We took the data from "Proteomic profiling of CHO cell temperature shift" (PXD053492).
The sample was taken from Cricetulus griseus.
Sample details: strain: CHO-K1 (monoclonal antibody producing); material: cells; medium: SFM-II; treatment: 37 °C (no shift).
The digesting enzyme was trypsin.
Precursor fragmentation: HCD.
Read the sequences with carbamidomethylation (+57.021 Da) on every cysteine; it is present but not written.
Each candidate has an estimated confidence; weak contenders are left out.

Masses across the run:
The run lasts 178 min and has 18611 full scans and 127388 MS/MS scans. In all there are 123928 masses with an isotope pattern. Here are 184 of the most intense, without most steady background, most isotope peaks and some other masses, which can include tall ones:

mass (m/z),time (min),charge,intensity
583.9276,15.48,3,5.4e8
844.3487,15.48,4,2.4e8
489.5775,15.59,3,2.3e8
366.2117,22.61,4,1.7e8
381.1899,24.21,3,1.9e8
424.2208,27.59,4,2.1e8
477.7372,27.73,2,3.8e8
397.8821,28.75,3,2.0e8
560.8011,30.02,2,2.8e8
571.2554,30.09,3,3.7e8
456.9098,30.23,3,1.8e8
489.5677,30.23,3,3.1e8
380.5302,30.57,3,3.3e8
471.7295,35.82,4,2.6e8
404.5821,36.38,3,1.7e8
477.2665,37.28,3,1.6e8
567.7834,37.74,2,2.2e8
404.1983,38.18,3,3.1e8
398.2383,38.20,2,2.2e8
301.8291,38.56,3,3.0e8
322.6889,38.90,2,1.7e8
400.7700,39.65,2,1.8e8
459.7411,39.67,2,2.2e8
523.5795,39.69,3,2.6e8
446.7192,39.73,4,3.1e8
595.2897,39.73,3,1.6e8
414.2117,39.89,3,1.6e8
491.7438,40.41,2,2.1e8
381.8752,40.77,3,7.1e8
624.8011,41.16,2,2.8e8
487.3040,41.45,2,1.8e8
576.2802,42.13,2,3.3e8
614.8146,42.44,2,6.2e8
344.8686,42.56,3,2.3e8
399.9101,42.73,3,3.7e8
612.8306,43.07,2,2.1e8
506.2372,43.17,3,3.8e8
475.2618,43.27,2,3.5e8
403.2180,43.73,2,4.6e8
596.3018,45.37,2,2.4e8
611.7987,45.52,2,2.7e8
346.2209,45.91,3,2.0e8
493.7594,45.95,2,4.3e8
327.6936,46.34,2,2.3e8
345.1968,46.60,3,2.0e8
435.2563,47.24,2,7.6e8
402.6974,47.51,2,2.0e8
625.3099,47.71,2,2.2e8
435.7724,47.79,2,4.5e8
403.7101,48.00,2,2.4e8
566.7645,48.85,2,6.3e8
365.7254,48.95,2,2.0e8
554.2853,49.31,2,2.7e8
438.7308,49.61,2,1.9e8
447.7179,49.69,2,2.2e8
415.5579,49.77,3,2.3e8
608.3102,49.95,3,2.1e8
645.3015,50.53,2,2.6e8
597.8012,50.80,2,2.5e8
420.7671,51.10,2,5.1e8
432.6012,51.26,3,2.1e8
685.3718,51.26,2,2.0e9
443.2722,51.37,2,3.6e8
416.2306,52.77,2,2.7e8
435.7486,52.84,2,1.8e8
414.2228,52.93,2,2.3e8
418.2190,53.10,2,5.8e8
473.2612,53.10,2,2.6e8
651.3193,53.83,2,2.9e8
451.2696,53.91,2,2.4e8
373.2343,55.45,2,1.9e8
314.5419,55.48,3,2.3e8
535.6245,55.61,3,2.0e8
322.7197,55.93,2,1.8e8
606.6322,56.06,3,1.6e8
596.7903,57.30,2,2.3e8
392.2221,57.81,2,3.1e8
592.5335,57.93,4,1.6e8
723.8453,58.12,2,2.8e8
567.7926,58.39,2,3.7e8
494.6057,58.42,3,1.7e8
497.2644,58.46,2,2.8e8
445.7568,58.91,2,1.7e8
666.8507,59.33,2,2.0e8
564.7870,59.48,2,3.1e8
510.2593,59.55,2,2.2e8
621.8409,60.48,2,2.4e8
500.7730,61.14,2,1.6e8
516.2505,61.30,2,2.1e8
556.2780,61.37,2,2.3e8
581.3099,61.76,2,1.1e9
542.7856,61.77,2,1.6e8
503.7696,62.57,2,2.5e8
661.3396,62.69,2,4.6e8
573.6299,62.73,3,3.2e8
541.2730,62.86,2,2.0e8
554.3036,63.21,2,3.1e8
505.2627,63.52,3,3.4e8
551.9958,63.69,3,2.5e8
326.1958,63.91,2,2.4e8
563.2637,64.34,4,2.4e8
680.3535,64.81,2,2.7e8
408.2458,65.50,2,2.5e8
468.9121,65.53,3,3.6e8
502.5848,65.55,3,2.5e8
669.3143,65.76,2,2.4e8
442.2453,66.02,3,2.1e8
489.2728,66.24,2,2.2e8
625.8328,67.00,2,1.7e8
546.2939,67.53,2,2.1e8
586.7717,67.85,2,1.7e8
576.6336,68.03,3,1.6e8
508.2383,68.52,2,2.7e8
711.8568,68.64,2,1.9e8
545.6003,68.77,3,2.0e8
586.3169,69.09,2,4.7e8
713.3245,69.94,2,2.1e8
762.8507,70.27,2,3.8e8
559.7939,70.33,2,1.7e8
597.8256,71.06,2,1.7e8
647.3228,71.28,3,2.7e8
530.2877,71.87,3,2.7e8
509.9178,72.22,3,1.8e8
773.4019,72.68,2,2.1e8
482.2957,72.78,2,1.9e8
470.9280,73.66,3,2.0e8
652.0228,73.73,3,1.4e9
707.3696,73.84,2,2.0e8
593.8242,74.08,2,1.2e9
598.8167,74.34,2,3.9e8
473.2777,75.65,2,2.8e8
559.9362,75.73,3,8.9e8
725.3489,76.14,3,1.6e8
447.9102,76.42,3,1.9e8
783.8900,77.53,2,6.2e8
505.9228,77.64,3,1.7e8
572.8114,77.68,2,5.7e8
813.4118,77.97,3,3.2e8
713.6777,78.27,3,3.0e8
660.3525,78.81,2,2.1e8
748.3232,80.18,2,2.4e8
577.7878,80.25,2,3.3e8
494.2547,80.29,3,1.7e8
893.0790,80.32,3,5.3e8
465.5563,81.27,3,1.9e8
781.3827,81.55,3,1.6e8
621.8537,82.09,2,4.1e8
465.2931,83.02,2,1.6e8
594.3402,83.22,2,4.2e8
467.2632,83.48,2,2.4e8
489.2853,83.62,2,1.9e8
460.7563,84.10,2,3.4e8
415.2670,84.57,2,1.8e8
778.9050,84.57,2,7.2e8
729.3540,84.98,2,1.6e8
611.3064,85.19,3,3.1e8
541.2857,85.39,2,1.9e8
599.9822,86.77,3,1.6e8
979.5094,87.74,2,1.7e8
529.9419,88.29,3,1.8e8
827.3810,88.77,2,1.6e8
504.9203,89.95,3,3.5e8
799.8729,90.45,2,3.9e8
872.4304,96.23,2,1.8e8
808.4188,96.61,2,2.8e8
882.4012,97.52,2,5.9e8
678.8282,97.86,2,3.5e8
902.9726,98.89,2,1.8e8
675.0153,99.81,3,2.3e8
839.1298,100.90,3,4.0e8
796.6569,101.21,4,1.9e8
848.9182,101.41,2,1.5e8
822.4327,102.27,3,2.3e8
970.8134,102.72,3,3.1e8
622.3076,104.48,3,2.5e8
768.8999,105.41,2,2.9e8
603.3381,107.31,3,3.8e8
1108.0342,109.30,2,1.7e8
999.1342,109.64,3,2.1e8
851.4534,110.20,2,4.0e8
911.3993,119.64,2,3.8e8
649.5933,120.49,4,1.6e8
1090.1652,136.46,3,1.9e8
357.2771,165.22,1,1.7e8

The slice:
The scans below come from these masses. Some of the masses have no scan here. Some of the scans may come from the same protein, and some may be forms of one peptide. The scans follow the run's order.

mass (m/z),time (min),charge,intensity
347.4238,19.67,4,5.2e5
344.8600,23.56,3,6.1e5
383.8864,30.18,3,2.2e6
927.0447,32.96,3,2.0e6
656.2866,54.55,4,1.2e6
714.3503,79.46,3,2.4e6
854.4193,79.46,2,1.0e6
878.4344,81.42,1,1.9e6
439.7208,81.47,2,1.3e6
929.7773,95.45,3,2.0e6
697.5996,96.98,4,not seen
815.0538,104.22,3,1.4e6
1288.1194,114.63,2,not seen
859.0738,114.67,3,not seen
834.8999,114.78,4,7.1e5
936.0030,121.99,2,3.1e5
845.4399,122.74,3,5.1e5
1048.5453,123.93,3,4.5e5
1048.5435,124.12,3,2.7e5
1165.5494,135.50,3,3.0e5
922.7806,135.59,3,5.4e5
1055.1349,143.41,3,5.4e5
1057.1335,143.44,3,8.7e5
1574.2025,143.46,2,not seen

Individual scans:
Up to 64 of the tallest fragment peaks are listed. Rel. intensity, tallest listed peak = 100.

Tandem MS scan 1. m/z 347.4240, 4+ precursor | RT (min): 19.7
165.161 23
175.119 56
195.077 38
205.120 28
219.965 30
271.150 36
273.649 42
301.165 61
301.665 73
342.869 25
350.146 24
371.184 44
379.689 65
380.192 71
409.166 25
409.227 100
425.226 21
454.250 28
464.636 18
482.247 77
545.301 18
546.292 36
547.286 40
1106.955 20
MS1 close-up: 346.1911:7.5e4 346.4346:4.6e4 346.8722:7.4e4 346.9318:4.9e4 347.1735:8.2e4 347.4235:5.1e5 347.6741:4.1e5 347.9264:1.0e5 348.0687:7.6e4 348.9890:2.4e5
Match: GGRPGGFPDHPHR - 99%
From: Pirin (Pir, A0A061HUL9)
Assigned peaks: 409.227 is y3; 482.247 is b6; 379.689 is y6^2; 175.119 is y1; 273.649 is y4^2; 546.292 is y4; 271.150 is b3; 454.250 is a6; 205.120 is y3^2; 350.146 is PDH internal; 425.226 is b5

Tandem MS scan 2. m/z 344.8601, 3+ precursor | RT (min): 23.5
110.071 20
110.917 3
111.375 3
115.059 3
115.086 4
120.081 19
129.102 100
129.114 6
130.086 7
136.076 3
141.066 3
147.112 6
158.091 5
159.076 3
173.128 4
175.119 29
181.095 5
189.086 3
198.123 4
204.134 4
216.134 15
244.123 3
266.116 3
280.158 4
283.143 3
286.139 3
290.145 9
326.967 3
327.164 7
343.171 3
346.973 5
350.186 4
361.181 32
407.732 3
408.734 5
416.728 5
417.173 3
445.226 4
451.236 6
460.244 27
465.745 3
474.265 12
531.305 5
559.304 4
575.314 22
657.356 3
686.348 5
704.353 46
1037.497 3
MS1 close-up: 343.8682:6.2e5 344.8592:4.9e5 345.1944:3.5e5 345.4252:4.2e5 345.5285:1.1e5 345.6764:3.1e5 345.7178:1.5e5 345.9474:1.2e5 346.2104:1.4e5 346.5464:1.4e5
Match: ISKETLADR - 99%
From: Heterogeneous nuclear ribonucleoprotein U-like protein 2 (Hnrnpul2, A0A8C2MC73)
Assigned peaks: 704.353 is y6; 361.181 is y3; 175.119 is y1; 460.244 is y8^2; 575.314 is y5; 216.134 is SK internal; 474.265 is y4; 290.145 is y2; 451.236 is y8-H2O^2; 129.114 is R immonium; 158.091 is y1-NH3; 686.348 is y6-H2O; 181.095 is y3^2; 416.728 is y7^2; 198.123 is SK-H2O internal; 280.158 is b5^2; 173.128 is a2; 559.304 is b5; 343.171 is y3-H2O

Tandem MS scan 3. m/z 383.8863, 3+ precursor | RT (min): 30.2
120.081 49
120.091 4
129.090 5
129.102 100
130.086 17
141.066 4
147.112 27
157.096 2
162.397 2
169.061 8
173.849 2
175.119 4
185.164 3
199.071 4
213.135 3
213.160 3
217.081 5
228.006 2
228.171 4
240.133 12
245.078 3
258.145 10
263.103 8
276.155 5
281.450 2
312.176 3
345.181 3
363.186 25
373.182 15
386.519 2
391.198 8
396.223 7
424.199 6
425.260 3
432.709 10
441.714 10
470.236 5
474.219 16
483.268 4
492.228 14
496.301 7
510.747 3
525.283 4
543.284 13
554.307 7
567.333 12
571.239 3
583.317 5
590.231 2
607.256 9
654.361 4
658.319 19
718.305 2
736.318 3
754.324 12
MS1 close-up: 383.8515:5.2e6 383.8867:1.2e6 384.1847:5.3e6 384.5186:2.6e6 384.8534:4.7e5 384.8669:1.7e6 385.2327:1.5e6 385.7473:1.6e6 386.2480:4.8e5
Match: RSEPLAALHR - 90%
From: Ubiquitin-like modifier-activating enzyme 6 (Uba6, A0A8C2LMY7)
Assigned peaks: 373.182 is b3; 567.333 is y5; 496.301 is y4; 470.236 is b4; 583.317 is b5; 654.361 is b6; 175.119 is y1; 312.176 is y2; 425.260 is y3; 213.135 is y3^2

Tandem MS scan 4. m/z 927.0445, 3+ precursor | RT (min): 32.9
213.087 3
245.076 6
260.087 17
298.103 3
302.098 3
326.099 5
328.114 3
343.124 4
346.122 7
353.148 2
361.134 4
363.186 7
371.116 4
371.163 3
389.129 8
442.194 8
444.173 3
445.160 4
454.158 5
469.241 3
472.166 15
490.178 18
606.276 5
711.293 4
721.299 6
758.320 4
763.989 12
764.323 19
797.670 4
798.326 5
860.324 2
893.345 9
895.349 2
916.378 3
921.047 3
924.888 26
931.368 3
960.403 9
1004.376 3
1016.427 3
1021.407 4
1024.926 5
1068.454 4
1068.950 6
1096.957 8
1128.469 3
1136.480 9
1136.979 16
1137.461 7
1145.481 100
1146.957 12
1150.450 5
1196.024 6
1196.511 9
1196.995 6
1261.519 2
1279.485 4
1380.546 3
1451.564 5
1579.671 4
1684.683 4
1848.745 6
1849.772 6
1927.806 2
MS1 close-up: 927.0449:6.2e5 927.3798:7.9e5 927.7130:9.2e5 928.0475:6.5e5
Match: SGDETPGSEAPGDKATEEQGDDQDSEK - 99%
From: Heterogeneous nuclear ribonucleoprotein U-like protein 2 (Hnrnpul2, A0A8C2MC73)
Assigned peaks: 1145.481 is y22^2; 924.888 is y17^2; 490.178 is b5; 260.087 is b3; 1136.979 is y22-NH3^2; 472.166 is b5-H2O; 960.403 is y18^2; 1136.480 is y22-H2O^2; 893.345 is y8; 1096.957 is y21^2; 442.194 is PGSEA internal; 389.129 is b4; 346.122 is DET internal; 363.186 is y3; 245.076 is DE internal; 1848.745 is y17; 721.299 is y6; 1068.950 is y20^2+i; 606.276 is y5; 1451.564 is y13; 1150.450 is y10; 1024.926 is y19^2; 1279.485 is y11; 371.116 is b4-H2O; 361.134 is a4; 1021.407 is y9; 1579.671 is y14; 1068.454 is y20^2; 916.378 is y17-NH3^2; 444.173 is EEQG internal; 931.368 is b10; 1380.546 is y12; 1004.376 is y9-NH3; 921.047 is p-H2O^3; 328.114 is DET-H2O internal; 1016.427 is y19-NH3^2; 469.241 is PGDKA internal; 302.098 is GDE internal; 860.324 is b9

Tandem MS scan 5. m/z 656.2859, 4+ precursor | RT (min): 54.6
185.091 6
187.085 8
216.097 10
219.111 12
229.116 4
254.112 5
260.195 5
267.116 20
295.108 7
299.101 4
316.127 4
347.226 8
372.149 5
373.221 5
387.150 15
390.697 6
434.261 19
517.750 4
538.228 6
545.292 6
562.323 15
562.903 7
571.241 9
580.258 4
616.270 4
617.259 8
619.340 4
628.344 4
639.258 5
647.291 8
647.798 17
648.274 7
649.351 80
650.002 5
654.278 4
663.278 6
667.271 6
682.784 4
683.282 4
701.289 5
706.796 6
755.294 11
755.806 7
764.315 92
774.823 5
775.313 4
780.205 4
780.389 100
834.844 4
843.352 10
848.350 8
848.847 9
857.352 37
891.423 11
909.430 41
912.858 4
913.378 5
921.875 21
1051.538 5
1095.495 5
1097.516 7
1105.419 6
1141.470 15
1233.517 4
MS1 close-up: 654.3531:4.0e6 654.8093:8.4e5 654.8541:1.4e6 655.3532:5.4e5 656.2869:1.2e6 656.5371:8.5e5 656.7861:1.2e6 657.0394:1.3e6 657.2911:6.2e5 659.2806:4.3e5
Match: YMKDESGSKDPSSDWEMSQSSIK - 99%
From: Cell division cycle protein 16 homolog isoform X1 (Cdc16, A0A9J7J4A3)
Assigned peaks: 780.389 is y7; 764.315 is b14^2; 649.351 is y6; 909.430 is y8; 857.352 is b15^2; 921.875 is b16^2; 267.116 is a2; 434.261 is y4; 1141.470 is b10; 562.323 is y5; 387.150 is DPSS internal; 891.423 is y8-H2O; 755.294 is b14-H2O^2; 216.097 is SQ internal; 571.241 is b10^2; 848.847 is b15-NH3^2; 347.226 is y3; 848.350 is b15-H2O^2; 755.806 is b14-NH3^2; 295.108 is b2; 663.278 is b12^2; 390.697 is y7^2; 706.796 is b13^2; 667.271 is b5; 545.292 is y5-NH3; 185.091 is PS internal; 538.228 is b4; 1095.495 is y9; 260.195 is y2; 316.127 is WE internal; 654.278 is b12-H2O^2; 912.858 is b16-H2O^2

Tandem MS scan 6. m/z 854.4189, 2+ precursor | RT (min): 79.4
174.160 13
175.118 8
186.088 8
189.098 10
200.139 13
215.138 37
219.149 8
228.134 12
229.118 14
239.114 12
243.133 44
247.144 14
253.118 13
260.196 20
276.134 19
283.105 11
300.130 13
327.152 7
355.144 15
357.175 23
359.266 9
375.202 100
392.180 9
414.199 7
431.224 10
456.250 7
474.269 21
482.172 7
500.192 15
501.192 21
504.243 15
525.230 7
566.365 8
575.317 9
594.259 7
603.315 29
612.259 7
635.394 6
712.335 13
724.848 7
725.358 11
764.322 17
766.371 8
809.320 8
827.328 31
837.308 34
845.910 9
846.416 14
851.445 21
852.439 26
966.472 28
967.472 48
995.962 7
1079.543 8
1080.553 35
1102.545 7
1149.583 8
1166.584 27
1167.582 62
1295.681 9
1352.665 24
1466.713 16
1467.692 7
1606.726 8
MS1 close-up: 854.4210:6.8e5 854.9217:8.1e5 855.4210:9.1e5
Match: IENGQSLDGCFQVIK - 99%
From: Ubiquitin-like modifier-activating enzyme 6 (Uba6, A0A8C2LMY7)
Assigned peaks: 375.202 is FQV internal; 243.133 is b2; 215.138 is a2; 966.472 is y8; 1166.584 is y10; 357.175 is b3; 851.445 is y7; 260.196 is y2; 846.416 is p-NH3^2+i; 300.130 is NGQ internal; 725.358 is b7-NH3; 359.266 is y3; 845.910 is p-NH3^2; 1079.543 is y9; 612.259 is b6-NH3; 414.199 is b4; 525.230 is b5-NH3; 724.848 is y13-NH3^2

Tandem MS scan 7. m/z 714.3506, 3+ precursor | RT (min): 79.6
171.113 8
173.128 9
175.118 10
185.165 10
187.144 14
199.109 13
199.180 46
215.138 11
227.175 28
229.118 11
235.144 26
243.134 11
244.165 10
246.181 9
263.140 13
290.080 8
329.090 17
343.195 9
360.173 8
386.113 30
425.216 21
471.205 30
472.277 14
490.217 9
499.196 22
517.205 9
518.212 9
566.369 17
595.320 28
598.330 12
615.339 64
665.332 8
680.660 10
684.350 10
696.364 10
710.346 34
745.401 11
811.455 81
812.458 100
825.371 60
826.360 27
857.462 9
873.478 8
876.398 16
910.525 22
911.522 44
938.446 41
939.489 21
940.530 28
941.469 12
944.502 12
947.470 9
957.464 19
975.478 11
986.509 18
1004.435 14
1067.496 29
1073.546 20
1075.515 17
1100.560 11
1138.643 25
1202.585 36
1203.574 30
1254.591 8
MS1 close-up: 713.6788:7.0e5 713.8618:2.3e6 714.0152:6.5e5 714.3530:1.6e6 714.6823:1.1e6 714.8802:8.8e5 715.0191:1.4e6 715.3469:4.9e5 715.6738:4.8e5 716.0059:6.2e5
Match: KIPTMSTESVEIDDGLYSR - 90%
From: Ubiquitin-like modifier-activating enzyme 6 (Uba6, A0A8C2LMY7)
Assigned peaks: 825.371 is y7; 938.446 is y8; 710.346 is y6; 1203.574 is b11; 1067.496 is y9; 595.320 is y5; 425.216 is y3; 957.464 is b9-H2O; 975.478 is b9; 175.118 is y1
Likely co-fragmented peptide: LLEEAQLQDLEK (2+), giving 227.175 is b2; 684.350 is b6; 944.502 is y8; 1073.546 is y9; 1202.585 is y10

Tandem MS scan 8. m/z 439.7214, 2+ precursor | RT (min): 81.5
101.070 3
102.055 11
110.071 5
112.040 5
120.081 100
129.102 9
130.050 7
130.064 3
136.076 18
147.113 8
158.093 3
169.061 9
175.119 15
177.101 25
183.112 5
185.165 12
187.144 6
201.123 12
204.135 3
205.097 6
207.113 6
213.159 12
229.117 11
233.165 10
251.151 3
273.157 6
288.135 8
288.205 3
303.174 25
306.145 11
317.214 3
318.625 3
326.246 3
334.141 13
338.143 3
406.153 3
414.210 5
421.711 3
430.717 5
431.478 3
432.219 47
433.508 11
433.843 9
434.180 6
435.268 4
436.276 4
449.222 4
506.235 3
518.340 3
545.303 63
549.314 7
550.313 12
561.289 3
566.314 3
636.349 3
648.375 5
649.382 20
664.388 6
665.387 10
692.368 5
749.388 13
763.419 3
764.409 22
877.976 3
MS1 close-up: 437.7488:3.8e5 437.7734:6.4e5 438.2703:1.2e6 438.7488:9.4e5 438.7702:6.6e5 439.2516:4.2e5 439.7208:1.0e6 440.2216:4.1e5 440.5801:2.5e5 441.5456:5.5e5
Match: [Acetyl]-SGFLEGAR - 99%
From: Transmembrane protein 50A (Tmem50a, A0A8C2N2P1)
Assigned peaks: 120.081 is F immonium; 545.303 is y5; 432.219 is y4; 303.174 is y3; 177.101 is GF-CO internal; 175.119 is y1; 334.141 is b3; 749.388 is y7; 102.055 is a1; 306.145 is a3; 169.061 is b2-H2O; 130.050 is b1; 205.097 is GF internal; 273.157 is y5^2; 692.368 is y6; 430.717 is p-H2O^2; 414.210 is y4-H2O; 158.093 is y1-NH3

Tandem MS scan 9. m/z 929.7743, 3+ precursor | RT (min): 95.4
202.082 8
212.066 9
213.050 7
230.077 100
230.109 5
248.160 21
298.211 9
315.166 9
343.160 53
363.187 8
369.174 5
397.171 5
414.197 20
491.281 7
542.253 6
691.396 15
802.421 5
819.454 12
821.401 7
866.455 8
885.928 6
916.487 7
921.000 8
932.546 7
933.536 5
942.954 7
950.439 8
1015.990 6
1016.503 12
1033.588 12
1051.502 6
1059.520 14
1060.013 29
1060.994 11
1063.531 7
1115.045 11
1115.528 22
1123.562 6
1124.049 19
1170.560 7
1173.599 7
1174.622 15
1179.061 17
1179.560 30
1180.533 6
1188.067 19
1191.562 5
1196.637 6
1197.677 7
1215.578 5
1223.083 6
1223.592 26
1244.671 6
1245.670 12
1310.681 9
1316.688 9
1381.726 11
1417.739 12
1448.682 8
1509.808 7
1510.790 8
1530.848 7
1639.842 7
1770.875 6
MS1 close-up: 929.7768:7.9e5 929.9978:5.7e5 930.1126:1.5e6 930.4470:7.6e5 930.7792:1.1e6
Match: DNLAQQSFNMEQANYTIQSLKDTK - 99%
From: Charged multivesicular body protein 5 (Chmp5, A0A8C2MG87)
Assigned peaks: 230.077 is b2; 343.160 is b3; 1179.560 is y20-NH3^2+i; 1060.013 is y18^2+i; 248.160 is y2; 414.197 is b4; 1179.061 is y20-NH3^2; 691.396 is y6; 1059.520 is y18^2; 819.454 is y7; 1033.588 is y9; 1381.726 is y12; 1310.681 is y11; 212.066 is b2-H2O; 315.166 is a3; 202.082 is a2; 363.187 is y3; 1509.808 is y13; 491.281 is y4; 932.546 is y8; 213.050 is b2-NH3; 542.253 is b5; 1223.083 is y21^2; 1196.637 is y10; 1015.990 is y17^2; 802.421 is y7-NH3; 397.171 is b4-NH3

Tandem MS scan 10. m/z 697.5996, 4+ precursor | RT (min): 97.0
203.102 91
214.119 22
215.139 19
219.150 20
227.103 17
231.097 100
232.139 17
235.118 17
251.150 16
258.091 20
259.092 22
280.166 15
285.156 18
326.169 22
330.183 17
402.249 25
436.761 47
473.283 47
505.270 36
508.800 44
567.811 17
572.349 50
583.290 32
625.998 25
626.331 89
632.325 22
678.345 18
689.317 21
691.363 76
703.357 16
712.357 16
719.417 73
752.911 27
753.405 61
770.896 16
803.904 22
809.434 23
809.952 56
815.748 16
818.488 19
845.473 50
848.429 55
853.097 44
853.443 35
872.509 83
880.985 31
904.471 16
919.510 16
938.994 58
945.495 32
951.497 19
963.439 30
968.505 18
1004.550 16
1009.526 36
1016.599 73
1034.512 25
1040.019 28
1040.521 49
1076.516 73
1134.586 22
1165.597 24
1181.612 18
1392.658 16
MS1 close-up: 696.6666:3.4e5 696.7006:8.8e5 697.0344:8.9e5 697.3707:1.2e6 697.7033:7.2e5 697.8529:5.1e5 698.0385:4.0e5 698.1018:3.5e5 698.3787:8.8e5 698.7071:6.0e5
Match: TEIVEHPEVFTIEEMMPHIQHLK - 90%
From: PrdX deacylase domain-containing protein 1 (LOC100765635, A0A061IQT4)
Assigned peaks: 231.097 is b2; 203.102 is a2; 872.509 is y7; 1040.521 is y17^2+i; 436.761 is y7^2; 853.097 is y21^3; 1040.019 is y17^2; 1034.512 is b9; 1134.586 is y9; 326.169 is b3-H2O; 803.904 is y13^2; 632.325 is y10^2; 1392.658 is y11

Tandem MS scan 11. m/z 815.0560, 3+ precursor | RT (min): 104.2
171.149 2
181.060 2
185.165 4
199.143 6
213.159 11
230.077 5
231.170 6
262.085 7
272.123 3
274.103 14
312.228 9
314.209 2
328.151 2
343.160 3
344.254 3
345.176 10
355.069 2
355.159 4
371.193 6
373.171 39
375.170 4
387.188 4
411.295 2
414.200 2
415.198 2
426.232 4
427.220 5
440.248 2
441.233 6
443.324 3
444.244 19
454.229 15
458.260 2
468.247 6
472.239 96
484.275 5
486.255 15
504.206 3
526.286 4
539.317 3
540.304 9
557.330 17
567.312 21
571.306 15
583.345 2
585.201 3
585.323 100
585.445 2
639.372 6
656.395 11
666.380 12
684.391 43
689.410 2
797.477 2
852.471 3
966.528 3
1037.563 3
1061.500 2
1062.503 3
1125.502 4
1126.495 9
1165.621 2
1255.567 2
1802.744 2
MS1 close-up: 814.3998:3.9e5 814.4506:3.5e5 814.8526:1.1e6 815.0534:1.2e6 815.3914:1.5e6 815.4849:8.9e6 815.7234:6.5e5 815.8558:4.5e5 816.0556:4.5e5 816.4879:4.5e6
Against scan 9, the neutral mass is about 344.15 Da lighter. Shared peaks include scan 9's b2, b3 and b4. Shifted by that mass: scan 9's y10 to 852.471 (y7 here), y11 to 966.528 (y8 here), y12 to 1037.563 (y9 here).
Match: DNLAQQSFNMEQANYTIQSLK - 90%
From: Charged multivesicular body protein 5 (Chmp5, A0A8C2MG87)
Assigned peaks: 230.077 is b2; 343.160 is b3; 1037.563 is y9; 966.528 is y8; 852.471 is y7; 414.200 is b4; 458.260 is y4-NH3; 1165.621 is y10; 689.410 is y6

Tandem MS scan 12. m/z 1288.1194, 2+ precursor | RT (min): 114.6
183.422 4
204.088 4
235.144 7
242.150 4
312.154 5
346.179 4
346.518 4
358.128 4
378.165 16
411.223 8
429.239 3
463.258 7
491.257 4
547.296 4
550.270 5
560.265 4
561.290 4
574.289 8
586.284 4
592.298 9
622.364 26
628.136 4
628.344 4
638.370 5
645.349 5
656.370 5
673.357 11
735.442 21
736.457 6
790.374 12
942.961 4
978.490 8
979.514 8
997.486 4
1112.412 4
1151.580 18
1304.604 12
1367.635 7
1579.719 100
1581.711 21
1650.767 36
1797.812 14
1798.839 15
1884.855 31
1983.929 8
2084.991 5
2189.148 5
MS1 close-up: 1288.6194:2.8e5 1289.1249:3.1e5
Match: YVDLTVSFAPDTDGDEDLPGPPVR - 90%
From: Ubiquitin-like modifier-activating enzyme 6 (Uba6, A0A8C2LMY7)
Assigned peaks: 1579.719 is y15; 1650.767 is y16; 1884.855 is y18; 622.364 is y6; 735.442 is y7; 1151.580 is y11; 378.165 is b3; 1797.812 is y17; 790.374 is y15^2; 673.357 is b6-H2O; 592.298 is b5; 979.514 is y9; 574.289 is b5-H2O; 978.490 is b9-H2O; 1983.929 is y19; 1367.635 is y13; 235.144 is a2; 2084.991 is y20; 491.257 is b4

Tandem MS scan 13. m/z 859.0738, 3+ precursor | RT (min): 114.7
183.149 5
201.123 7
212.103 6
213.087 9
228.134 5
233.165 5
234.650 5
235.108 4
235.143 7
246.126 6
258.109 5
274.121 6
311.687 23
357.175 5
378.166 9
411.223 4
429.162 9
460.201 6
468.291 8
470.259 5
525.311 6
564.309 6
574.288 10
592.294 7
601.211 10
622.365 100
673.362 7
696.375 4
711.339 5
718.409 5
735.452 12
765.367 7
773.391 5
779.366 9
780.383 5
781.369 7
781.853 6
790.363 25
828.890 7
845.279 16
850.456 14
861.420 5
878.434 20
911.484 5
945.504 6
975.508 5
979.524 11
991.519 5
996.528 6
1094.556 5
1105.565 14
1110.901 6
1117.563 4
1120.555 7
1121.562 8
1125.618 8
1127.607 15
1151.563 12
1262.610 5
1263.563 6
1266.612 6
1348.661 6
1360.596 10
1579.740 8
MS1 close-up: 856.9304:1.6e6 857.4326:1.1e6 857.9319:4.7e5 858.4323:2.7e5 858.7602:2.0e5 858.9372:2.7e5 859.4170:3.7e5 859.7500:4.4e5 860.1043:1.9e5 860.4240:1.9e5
The same neutral mass as scan 12, at another charge and at about the same time. The peaks in common include that scan's b3, b5, y6, y7, y9, y11, y15 and y15^2.
Match: YVDLTVSFAPDTDGDEDLPGPPVR - 90%
From: Ubiquitin-like modifier-activating enzyme 6 (Uba6, A0A8C2LMY7)
Assigned peaks: 622.365 is y6; 790.363 is y15^2; 311.687 is y6^2; 1151.563 is y11; 735.452 is y7; 979.524 is y9; 574.288 is b5-H2O; 601.211 is PDTDGD internal; 429.162 is PDTD internal; 213.087 is PD internal; 378.166 is b3; 468.291 is y4; 1579.740 is y15; 673.362 is b6-H2O; 781.369 is y15-H2O^2; 201.123 is TV internal; 592.294 is b5; 235.143 is a2; 525.311 is y5; 1266.612 is y12; 781.853 is y15-NH3^2; 234.650 is y4^2; 1094.556 is y10; 235.108 is SF internal

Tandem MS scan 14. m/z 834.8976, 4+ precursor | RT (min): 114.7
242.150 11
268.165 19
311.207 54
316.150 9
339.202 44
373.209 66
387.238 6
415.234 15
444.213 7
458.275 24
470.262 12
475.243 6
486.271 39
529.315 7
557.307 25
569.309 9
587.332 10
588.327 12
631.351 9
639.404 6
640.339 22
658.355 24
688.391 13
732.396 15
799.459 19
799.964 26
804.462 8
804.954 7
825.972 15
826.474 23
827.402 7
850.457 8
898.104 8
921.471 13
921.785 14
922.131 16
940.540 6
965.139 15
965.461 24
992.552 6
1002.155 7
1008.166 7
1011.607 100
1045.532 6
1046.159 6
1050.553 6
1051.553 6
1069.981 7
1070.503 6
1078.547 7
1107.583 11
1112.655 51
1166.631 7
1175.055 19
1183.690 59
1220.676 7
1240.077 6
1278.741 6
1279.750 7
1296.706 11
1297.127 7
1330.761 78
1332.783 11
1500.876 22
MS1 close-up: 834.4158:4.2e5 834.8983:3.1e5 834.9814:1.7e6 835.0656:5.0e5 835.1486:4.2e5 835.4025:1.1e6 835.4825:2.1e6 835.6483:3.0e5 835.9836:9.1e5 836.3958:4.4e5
Match: SDLQMAVLSFEKDDDNNGHIDFITAASNLR - 90%
From: Ubiquitin-like modifier-activating enzyme 6 (Uba6, A0A8C2LMY7)
Assigned peaks: 965.139 is y26^3; 732.396 is y7; 1107.583 is y10; 316.150 is b3; 631.351 is y6; 444.213 is b4; 1220.676 is y11; 1240.077 is y22^2; 992.552 is y9; 1045.532 is y28^3
Likely co-fragmented peptide: GPPLGEGEELVMDEEAYVLYHR (3+), giving 475.243 is y3; 588.327 is y4; 850.457 is y6; 1078.547 is b11

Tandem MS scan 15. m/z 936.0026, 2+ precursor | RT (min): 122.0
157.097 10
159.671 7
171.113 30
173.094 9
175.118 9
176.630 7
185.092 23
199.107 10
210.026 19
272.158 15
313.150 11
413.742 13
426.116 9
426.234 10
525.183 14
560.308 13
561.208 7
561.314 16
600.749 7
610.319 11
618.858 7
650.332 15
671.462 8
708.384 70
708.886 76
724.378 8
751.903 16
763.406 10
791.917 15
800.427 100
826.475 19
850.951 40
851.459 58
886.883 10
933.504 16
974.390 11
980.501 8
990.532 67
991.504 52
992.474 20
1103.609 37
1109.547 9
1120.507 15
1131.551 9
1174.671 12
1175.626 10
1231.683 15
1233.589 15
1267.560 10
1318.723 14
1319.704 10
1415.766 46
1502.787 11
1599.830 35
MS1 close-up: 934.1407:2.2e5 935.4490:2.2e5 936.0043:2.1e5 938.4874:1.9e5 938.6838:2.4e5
Match: AVTPSPSGAIGGLLEQFAR - 99%
From: Myotubularin-related protein 14 (Mtmr14, G3GX87)
Assigned peaks: 800.427 is y16^2; 708.886 is y14^2+i; 708.384 is y14^2; 990.532 is y9; 851.459 is y17^2+i; 1415.766 is y14; 850.951 is y17^2; 1103.609 is y10; 1599.830 is y16; 171.113 is b2; 185.092 is PS internal; 933.504 is y8; 751.903 is y15^2; 650.332 is y5; 272.158 is b3; 1231.683 is y12; 791.917 is y16-NH3^2; 1318.723 is y13; 1174.671 is y11; 1502.787 is y15; 313.150 is PSGA internal; 763.406 is y6; 426.234 is PSGAI internal; 199.107 is TP internal; 157.097 is PS-CO internal; 175.118 is y1

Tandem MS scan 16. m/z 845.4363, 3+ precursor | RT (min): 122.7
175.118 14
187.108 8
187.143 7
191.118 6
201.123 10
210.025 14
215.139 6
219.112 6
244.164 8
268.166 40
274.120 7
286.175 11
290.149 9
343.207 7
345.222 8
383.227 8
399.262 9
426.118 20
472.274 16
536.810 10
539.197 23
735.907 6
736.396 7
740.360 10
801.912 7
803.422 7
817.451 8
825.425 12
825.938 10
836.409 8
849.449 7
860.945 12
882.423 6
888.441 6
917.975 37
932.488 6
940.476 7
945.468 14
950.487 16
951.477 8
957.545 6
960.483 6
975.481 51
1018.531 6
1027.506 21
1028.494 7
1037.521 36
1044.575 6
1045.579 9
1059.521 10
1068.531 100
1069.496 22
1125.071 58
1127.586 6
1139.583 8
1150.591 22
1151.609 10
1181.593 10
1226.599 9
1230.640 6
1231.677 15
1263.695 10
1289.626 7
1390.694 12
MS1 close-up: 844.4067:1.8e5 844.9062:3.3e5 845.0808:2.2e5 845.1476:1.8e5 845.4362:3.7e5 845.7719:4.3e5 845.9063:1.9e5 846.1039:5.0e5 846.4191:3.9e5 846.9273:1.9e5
Match: ATILWDNAFSEVDRVPFVVAER - 90%
From: Signal transducer and activator of transcription (Stat6, A0A061IQD6)
Assigned peaks: 1068.531 is y18^2; 1125.071 is y19^2; 975.481 is y17^2; 268.166 is b3-H2O; 917.975 is y16^2; 175.118 is y1; 860.945 is y15^2; 825.425 is y14^2; 286.175 is b3; 536.810 is y9^2; 1059.521 is y18-H2O^2; 1181.593 is y20^2; 399.262 is b4; 817.451 is y7; 187.143 is TI-CO internal; 219.112 is AF internal; 191.118 is AF-CO internal; 215.139 is TI internal

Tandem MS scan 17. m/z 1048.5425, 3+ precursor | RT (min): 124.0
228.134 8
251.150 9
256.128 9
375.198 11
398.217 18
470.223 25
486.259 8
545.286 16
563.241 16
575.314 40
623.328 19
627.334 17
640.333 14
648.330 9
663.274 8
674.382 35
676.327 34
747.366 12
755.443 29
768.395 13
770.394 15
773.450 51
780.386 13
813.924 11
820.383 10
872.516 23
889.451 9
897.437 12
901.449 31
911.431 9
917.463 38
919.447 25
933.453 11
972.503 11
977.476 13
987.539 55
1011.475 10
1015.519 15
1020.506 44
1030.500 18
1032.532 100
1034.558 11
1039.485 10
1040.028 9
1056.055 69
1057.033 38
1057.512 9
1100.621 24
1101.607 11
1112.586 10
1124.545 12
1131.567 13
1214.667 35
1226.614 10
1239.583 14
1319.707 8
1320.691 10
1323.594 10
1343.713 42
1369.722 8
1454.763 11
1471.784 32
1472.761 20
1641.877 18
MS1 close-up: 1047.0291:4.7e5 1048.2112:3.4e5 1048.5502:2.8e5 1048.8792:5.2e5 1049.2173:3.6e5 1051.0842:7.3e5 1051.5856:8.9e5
Match: YNKPSETVIPGTVDGLQENLDVVVSLAER with an M+1 precursor - 99%
From: Cell division cycle protein 16 homolog isoform X1 (Cdc16, A0A9J7J4A3)
Assigned peaks: 1032.532 is b9; 1056.055 is y20^2; 987.539 is y9; 773.450 is y7; 1343.713 is y12; 575.314 is y5; 1214.667 is y11; 674.382 is y6; 1471.784 is y13; 901.449 is b8-H2O; 755.443 is y7-H2O; 919.447 is b8; 470.223 is PGTVD internal; 1100.621 is y10; 872.516 is y8; 1641.877 is y15; 627.334 is PSETVI internal; 1015.519 is b9-NH3; 1454.763 is y13-NH3; 375.198 is y3; 820.383 is b7; 1112.586 is y21^2; 1226.614 is b23-NH3^2; 1320.691 is y25^2; 256.128 is PGT internal; 228.134 is NL internal

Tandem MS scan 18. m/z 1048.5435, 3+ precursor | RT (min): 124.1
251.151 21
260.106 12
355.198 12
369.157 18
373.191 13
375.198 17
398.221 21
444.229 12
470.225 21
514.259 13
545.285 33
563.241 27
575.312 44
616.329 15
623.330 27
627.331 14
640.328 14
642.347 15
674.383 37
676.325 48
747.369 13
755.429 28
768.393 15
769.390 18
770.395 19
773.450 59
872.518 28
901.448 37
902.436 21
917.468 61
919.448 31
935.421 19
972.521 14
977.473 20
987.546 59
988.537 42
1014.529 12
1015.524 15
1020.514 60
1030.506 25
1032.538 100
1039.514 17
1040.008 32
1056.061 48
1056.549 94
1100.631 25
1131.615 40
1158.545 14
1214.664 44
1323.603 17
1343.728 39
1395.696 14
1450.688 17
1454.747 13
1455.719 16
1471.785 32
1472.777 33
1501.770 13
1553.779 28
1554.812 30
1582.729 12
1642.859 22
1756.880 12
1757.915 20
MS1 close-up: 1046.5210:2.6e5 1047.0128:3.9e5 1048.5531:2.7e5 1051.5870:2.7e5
Match: YNKPSETVIPGTVDGLQENLDVVVSLAER with an M+1 precursor - 90% / YNKPSETVIPGTVDGLQ[Deamidated]ENLDVVVSLAER - 10%
The extra dalton could be deamidation or an isotope peak.
From: Cell division cycle protein 16 homolog isoform X1 (Cdc16, A0A9J7J4A3)
Assigned peaks for the first candidate: 1032.538 is b9; 773.450 is y7; 987.546 is y9; 1056.061 is y20^2; 1214.664 is y11; 575.312 is y5; 1343.728 is y12; 674.383 is y6; 901.448 is b8-H2O; 1472.777 is y13+i; 1471.785 is y13; 919.448 is b8; 755.429 is y7-H2O; 872.518 is y8; 1100.631 is y10; 470.225 is PGTVD internal; 902.436 is b8-NH3; 375.198 is y3; 1015.524 is b9-NH3; 627.331 is PSETVI internal; 1501.770 is b14; 1454.747 is y13-NH3; 1756.880 is y16; 260.106 is b2-H2O; 355.198 is PGTV internal; 1014.529 is b9-H2O

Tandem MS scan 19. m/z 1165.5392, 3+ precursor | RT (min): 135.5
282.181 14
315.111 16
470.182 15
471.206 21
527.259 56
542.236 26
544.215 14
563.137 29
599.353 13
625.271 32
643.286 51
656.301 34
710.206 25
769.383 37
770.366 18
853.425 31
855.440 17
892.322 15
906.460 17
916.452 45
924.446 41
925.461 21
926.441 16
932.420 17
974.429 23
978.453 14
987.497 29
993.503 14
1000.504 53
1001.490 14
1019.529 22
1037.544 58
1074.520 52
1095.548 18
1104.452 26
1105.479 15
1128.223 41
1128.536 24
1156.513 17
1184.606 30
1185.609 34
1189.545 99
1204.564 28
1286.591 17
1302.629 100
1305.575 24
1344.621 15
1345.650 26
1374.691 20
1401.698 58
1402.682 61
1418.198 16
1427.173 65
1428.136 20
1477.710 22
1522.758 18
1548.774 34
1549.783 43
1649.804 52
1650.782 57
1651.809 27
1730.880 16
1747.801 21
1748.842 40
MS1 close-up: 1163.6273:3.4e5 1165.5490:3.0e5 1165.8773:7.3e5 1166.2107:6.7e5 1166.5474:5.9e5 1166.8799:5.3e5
Match: VGPGCATPLALFCDDGDVTFVLDSAFLEGGHEK - 99%
From: PrdX deacylase domain-containing protein 1 (LOC100765635, A0A061IQT4)
Assigned peaks: 1302.629 is y12; 1189.545 is y11; 1037.544 is b11; 1401.698 is y13; 527.259 is y5; 1074.520 is y10; 1649.804 is y15; 643.286 is b7; 916.452 is y8; 1549.783 is y14+i; 924.446 is b10; 769.383 is y7; 1548.774 is y14; 1185.609 is b12+i; 656.301 is y6; 625.271 is b7-H2O; 853.425 is b9; 1184.606 is b12; 987.497 is y9; 542.236 is b6; 1019.529 is b11-H2O; 471.206 is b5; 906.460 is b10-H2O; 1730.880 is y16-H2O; 315.111 is PGC internal; 1344.621 is b13; 282.181 is PLA internal

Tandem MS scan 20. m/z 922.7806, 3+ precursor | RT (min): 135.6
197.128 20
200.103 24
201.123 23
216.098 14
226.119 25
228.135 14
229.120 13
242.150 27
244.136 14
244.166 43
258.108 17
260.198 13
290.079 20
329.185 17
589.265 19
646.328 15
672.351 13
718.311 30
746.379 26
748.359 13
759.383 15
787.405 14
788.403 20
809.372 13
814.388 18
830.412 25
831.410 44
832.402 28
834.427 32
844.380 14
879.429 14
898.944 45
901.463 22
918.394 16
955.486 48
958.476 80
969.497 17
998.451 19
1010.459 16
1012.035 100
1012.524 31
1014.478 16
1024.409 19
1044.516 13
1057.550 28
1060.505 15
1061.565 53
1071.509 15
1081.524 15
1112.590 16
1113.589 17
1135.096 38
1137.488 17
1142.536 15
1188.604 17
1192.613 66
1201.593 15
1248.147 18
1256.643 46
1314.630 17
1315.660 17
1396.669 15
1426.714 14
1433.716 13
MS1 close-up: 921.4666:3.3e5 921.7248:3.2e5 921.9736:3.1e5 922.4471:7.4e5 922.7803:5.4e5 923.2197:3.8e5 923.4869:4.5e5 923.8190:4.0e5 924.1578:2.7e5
Match: CESLVEIYSQLQQEVGAASGELEPK with an M+2 precursor - 80% / something unlisted - 20%
From: Signal transducer and activator of transcription (Stat6, A0A061IQD6), if the peptide is right
Assigned peaks: 958.476 is y10; 831.410 is y8+i; 244.166 is y2; 718.311 is b6; 1057.550 is y11; 830.412 is y8; 200.103 is GAA internal; 901.463 is y9; 290.079 is b2; 589.265 is b5; 1314.630 is y13; 759.383 is y7; 216.098 is ASG internal; 228.135 is VGA internal; 672.351 is y6

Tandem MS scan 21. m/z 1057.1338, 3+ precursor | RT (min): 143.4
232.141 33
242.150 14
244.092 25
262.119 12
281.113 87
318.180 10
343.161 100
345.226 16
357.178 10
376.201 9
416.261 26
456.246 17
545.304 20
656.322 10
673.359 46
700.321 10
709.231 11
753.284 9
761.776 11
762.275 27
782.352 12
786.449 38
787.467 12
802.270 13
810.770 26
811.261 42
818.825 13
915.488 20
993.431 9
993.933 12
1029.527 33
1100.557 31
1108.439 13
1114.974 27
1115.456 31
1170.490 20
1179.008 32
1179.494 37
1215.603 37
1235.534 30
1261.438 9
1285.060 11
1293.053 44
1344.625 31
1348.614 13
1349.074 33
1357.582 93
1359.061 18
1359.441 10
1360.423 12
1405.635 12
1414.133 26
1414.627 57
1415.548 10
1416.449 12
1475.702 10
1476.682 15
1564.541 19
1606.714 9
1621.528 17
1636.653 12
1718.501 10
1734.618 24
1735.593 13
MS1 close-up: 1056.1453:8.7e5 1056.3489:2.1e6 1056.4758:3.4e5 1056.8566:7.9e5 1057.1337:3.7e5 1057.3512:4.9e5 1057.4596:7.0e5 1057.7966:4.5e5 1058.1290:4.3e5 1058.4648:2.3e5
Match: VDQIEDLQDQLEDMMEDANEIQEALGR plus a sodium ion in place of a proton (+21.982 Da), site not determined - 90%
From: Charged multivesicular body protein 5 (Chmp5, A0A8C2MG87)
Assigned peaks: 343.161 is b3; 1357.582 is y23^2; 1414.627 is y24^2+i; 673.359 is y6; 1293.053 is y22^2; 786.449 is y7; 1215.603 is y11; 1029.527 is y9; 232.141 is y2; 1349.074 is y23-NH3^2; 1179.008 is y20^2; 1344.625 is y12; 1100.557 is y10; 1235.534 is y21^2; 1114.974 is y19^2; 1414.133 is y24^2; 416.261 is y4; 244.092 is DQ internal; 545.304 is y5; 1170.490 is y20-NH3^2; 915.488 is y8; 456.246 is b4; 345.226 is y3; 242.150 is QI internal; 993.933 is y17^2+i; 1405.635 is y24-NH3^2; 357.178 is DQI internal; 1475.702 is y13; 700.321 is b6; 993.431 is y17^2; 1606.714 is y14

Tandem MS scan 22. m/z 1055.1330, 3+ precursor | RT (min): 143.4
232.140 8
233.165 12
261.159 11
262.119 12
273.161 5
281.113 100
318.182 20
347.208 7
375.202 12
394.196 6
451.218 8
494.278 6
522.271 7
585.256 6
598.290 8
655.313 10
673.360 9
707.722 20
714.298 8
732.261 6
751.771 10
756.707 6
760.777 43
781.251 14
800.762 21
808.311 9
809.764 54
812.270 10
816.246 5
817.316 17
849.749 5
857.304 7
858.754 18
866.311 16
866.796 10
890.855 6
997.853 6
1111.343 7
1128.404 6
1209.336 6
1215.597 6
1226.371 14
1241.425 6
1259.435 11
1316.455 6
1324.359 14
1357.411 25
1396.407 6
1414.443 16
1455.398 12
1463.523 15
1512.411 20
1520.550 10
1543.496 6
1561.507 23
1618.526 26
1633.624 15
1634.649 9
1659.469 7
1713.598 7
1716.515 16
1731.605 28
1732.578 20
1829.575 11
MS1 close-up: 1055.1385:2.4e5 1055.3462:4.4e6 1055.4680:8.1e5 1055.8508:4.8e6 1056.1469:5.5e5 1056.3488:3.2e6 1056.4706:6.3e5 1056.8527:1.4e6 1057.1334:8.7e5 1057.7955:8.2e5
Match: VDQIEDLQDQLEDMM[Oxidation]EDANEIQEALGR - 35% / VDQIEDLQDQLEDM[Oxidation]MEDANEIQEALGR - 25% / something unlisted - 40%
The site of the modification is ambiguous.
From: Charged multivesicular body protein 5 (Chmp5, A0A8C2MG87), if the peptide is right
Assigned peaks for the first candidate: 673.360 is y6; 232.140 is y2; 1215.597 is y11

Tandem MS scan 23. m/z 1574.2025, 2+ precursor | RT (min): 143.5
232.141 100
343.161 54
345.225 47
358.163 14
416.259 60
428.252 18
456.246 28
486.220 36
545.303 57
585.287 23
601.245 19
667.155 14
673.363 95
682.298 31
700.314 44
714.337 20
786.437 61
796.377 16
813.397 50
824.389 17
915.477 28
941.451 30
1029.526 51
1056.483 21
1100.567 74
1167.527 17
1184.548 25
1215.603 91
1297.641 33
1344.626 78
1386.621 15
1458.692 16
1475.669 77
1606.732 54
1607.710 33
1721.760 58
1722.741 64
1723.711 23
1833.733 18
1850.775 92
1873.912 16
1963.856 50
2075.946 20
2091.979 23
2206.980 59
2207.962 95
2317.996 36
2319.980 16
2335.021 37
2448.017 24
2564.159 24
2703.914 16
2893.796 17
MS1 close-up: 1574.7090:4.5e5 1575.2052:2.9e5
Compared with scan 21, the neutral mass is about 21.99 Da lighter. Recurring here: that scan's y6, y7, y8, y9, y10, y11, y12 and y14.
Match: VDQIEDLQDQLEDMMEDANEIQEALGR - 99%
From: Charged multivesicular body protein 5 (Chmp5, A0A8C2MG87)
Assigned peaks: 232.141 is y2; 673.363 is y6; 1850.775 is y16; 1215.603 is y11; 1344.626 is y12; 1475.669 is y13; 1100.567 is y10; 786.437 is y7; 416.259 is y4; 2206.980 is y19; 1721.760 is y15; 545.303 is y5; 343.161 is b3; 1606.732 is y14; 1029.526 is y9; 1963.856 is y17; 813.397 is b7; 345.225 is y3; 700.314 is b6; 2335.021 is y20; 486.220 is DQIE internal; 2317.996 is y20-NH3; 1297.641 is b11; 682.298 is b6-H2O; 941.451 is b8; 915.477 is y8; 456.246 is b4; 1184.548 is b10; 585.287 is b5; 1056.483 is b9; 1833.733 is y16-NH3; 428.252 is a4; 1167.527 is b10-NH3; 796.377 is b7-NH3; 358.163 is IED internal

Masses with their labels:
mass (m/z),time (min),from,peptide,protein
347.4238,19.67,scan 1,GGRPGGFPDHPHR,Pir
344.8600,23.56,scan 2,ISKETLADR,Hnrnpul2
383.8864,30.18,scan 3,RSEPLAALHR,Uba6
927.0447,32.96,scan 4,SGDETPGSEAPGDKATEEQGDDQDSEK,Hnrnpul2
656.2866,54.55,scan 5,YMKDESGSKDPSSDWEMSQSSIK,Cdc16
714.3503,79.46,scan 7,KIPTMSTESVEIDDGLYSR,Uba6
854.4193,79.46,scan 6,IENGQSLDGCFQVIK,Uba6
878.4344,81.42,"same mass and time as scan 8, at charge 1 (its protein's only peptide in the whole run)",[Acetyl]-SGFLEGAR,Tmem50a (rests on one peptide)
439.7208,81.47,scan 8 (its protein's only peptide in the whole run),[Acetyl]-SGFLEGAR,Tmem50a (rests on one peptide)
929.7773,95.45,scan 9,DNLAQQSFNMEQANYTIQSLKDTK,Chmp5
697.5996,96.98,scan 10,TEIVEHPEVFTIEEMMPHIQHLK,PrdX deacylase domain-containing protein 1 (A0A061IQT4)
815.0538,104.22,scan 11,DNLAQQSFNMEQANYTIQSLK,Chmp5
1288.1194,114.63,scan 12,YVDLTVSFAPDTDGDEDLPGPPVR,Uba6
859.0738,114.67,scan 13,YVDLTVSFAPDTDGDEDLPGPPVR,Uba6
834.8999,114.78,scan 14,SDLQMAVLSFEKDDDNNGHIDFITAASNLR,Uba6
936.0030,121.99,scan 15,AVTPSPSGAIGGLLEQFAR,Mtmr14
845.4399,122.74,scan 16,ATILWDNAFSEVDRVPFVVAER,Stat6
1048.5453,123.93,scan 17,YNKPSETVIPGTVDGLQENLDVVVSLAER with an M+1 precursor,Cdc16
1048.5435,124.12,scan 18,YNKPSETVIPGTVDGLQENLDVVVSLAER with an M+1 precursor,Cdc16
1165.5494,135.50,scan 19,VGPGCATPLALFCDDGDVTFVLDSAFLEGGHEK,PrdX deacylase domain-containing protein 1 (A0A061IQT4)
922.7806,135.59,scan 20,CESLVEIYSQLQQEVGAASGELEPK with an M+2 precursor (uncertain),"Stat6, if the peptide is right"
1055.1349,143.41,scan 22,VDQIEDLQDQLEDMM[Oxidation]EDANEIQEALGR (only a guess),"Chmp5, if the peptide is right"
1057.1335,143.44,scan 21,"VDQIEDLQDQLEDMMEDANEIQEALGR plus a sodium ion in place of a proton (+21.982 Da), site not determined",Chmp5
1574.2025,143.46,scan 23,VDQIEDLQDQLEDMMEDANEIQEALGR,Chmp5

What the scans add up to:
- Scans 2 and 4: 2 peptides of Heterogeneous nuclear ribonucleoprotein U-like protein 2 (Hnrnpul2, A0A8C2MC73). These scans cover residues 159-185 and 387-395 of its 745 residues.
- Scans 3, 6, 7, 12, 13 and 14: 5 peptides of Ubiquitin-like modifier-activating enzyme 6 (Uba6, A0A8C2LMY7). These scans cover residues 3-12, 28-46, 673-687, 840-869 and 1021-1044 of its 1053 residues.
- Scans 5, 17 and 18: 2 peptides of Cell division cycle protein 16 homolog isoform X1 (Cdc16, A0A9J7J4A3). These scans cover residues 133-155 and 238-266 of its 646 residues.
- Scans 9, 11, 21 and 23: 3 peptides of Charged multivesicular body protein 5 (Chmp5, A0A8C2MG87). These scans cover residues 80-103 and 125-151 of its 219 residues. Scan 22 may belong here too.
- Scans 10 and 19: 2 peptides of PrdX deacylase domain-containing protein 1 (LOC100765635, A0A061IQT4). These scans cover residues 21-43 and 101-133 of its 169 residues.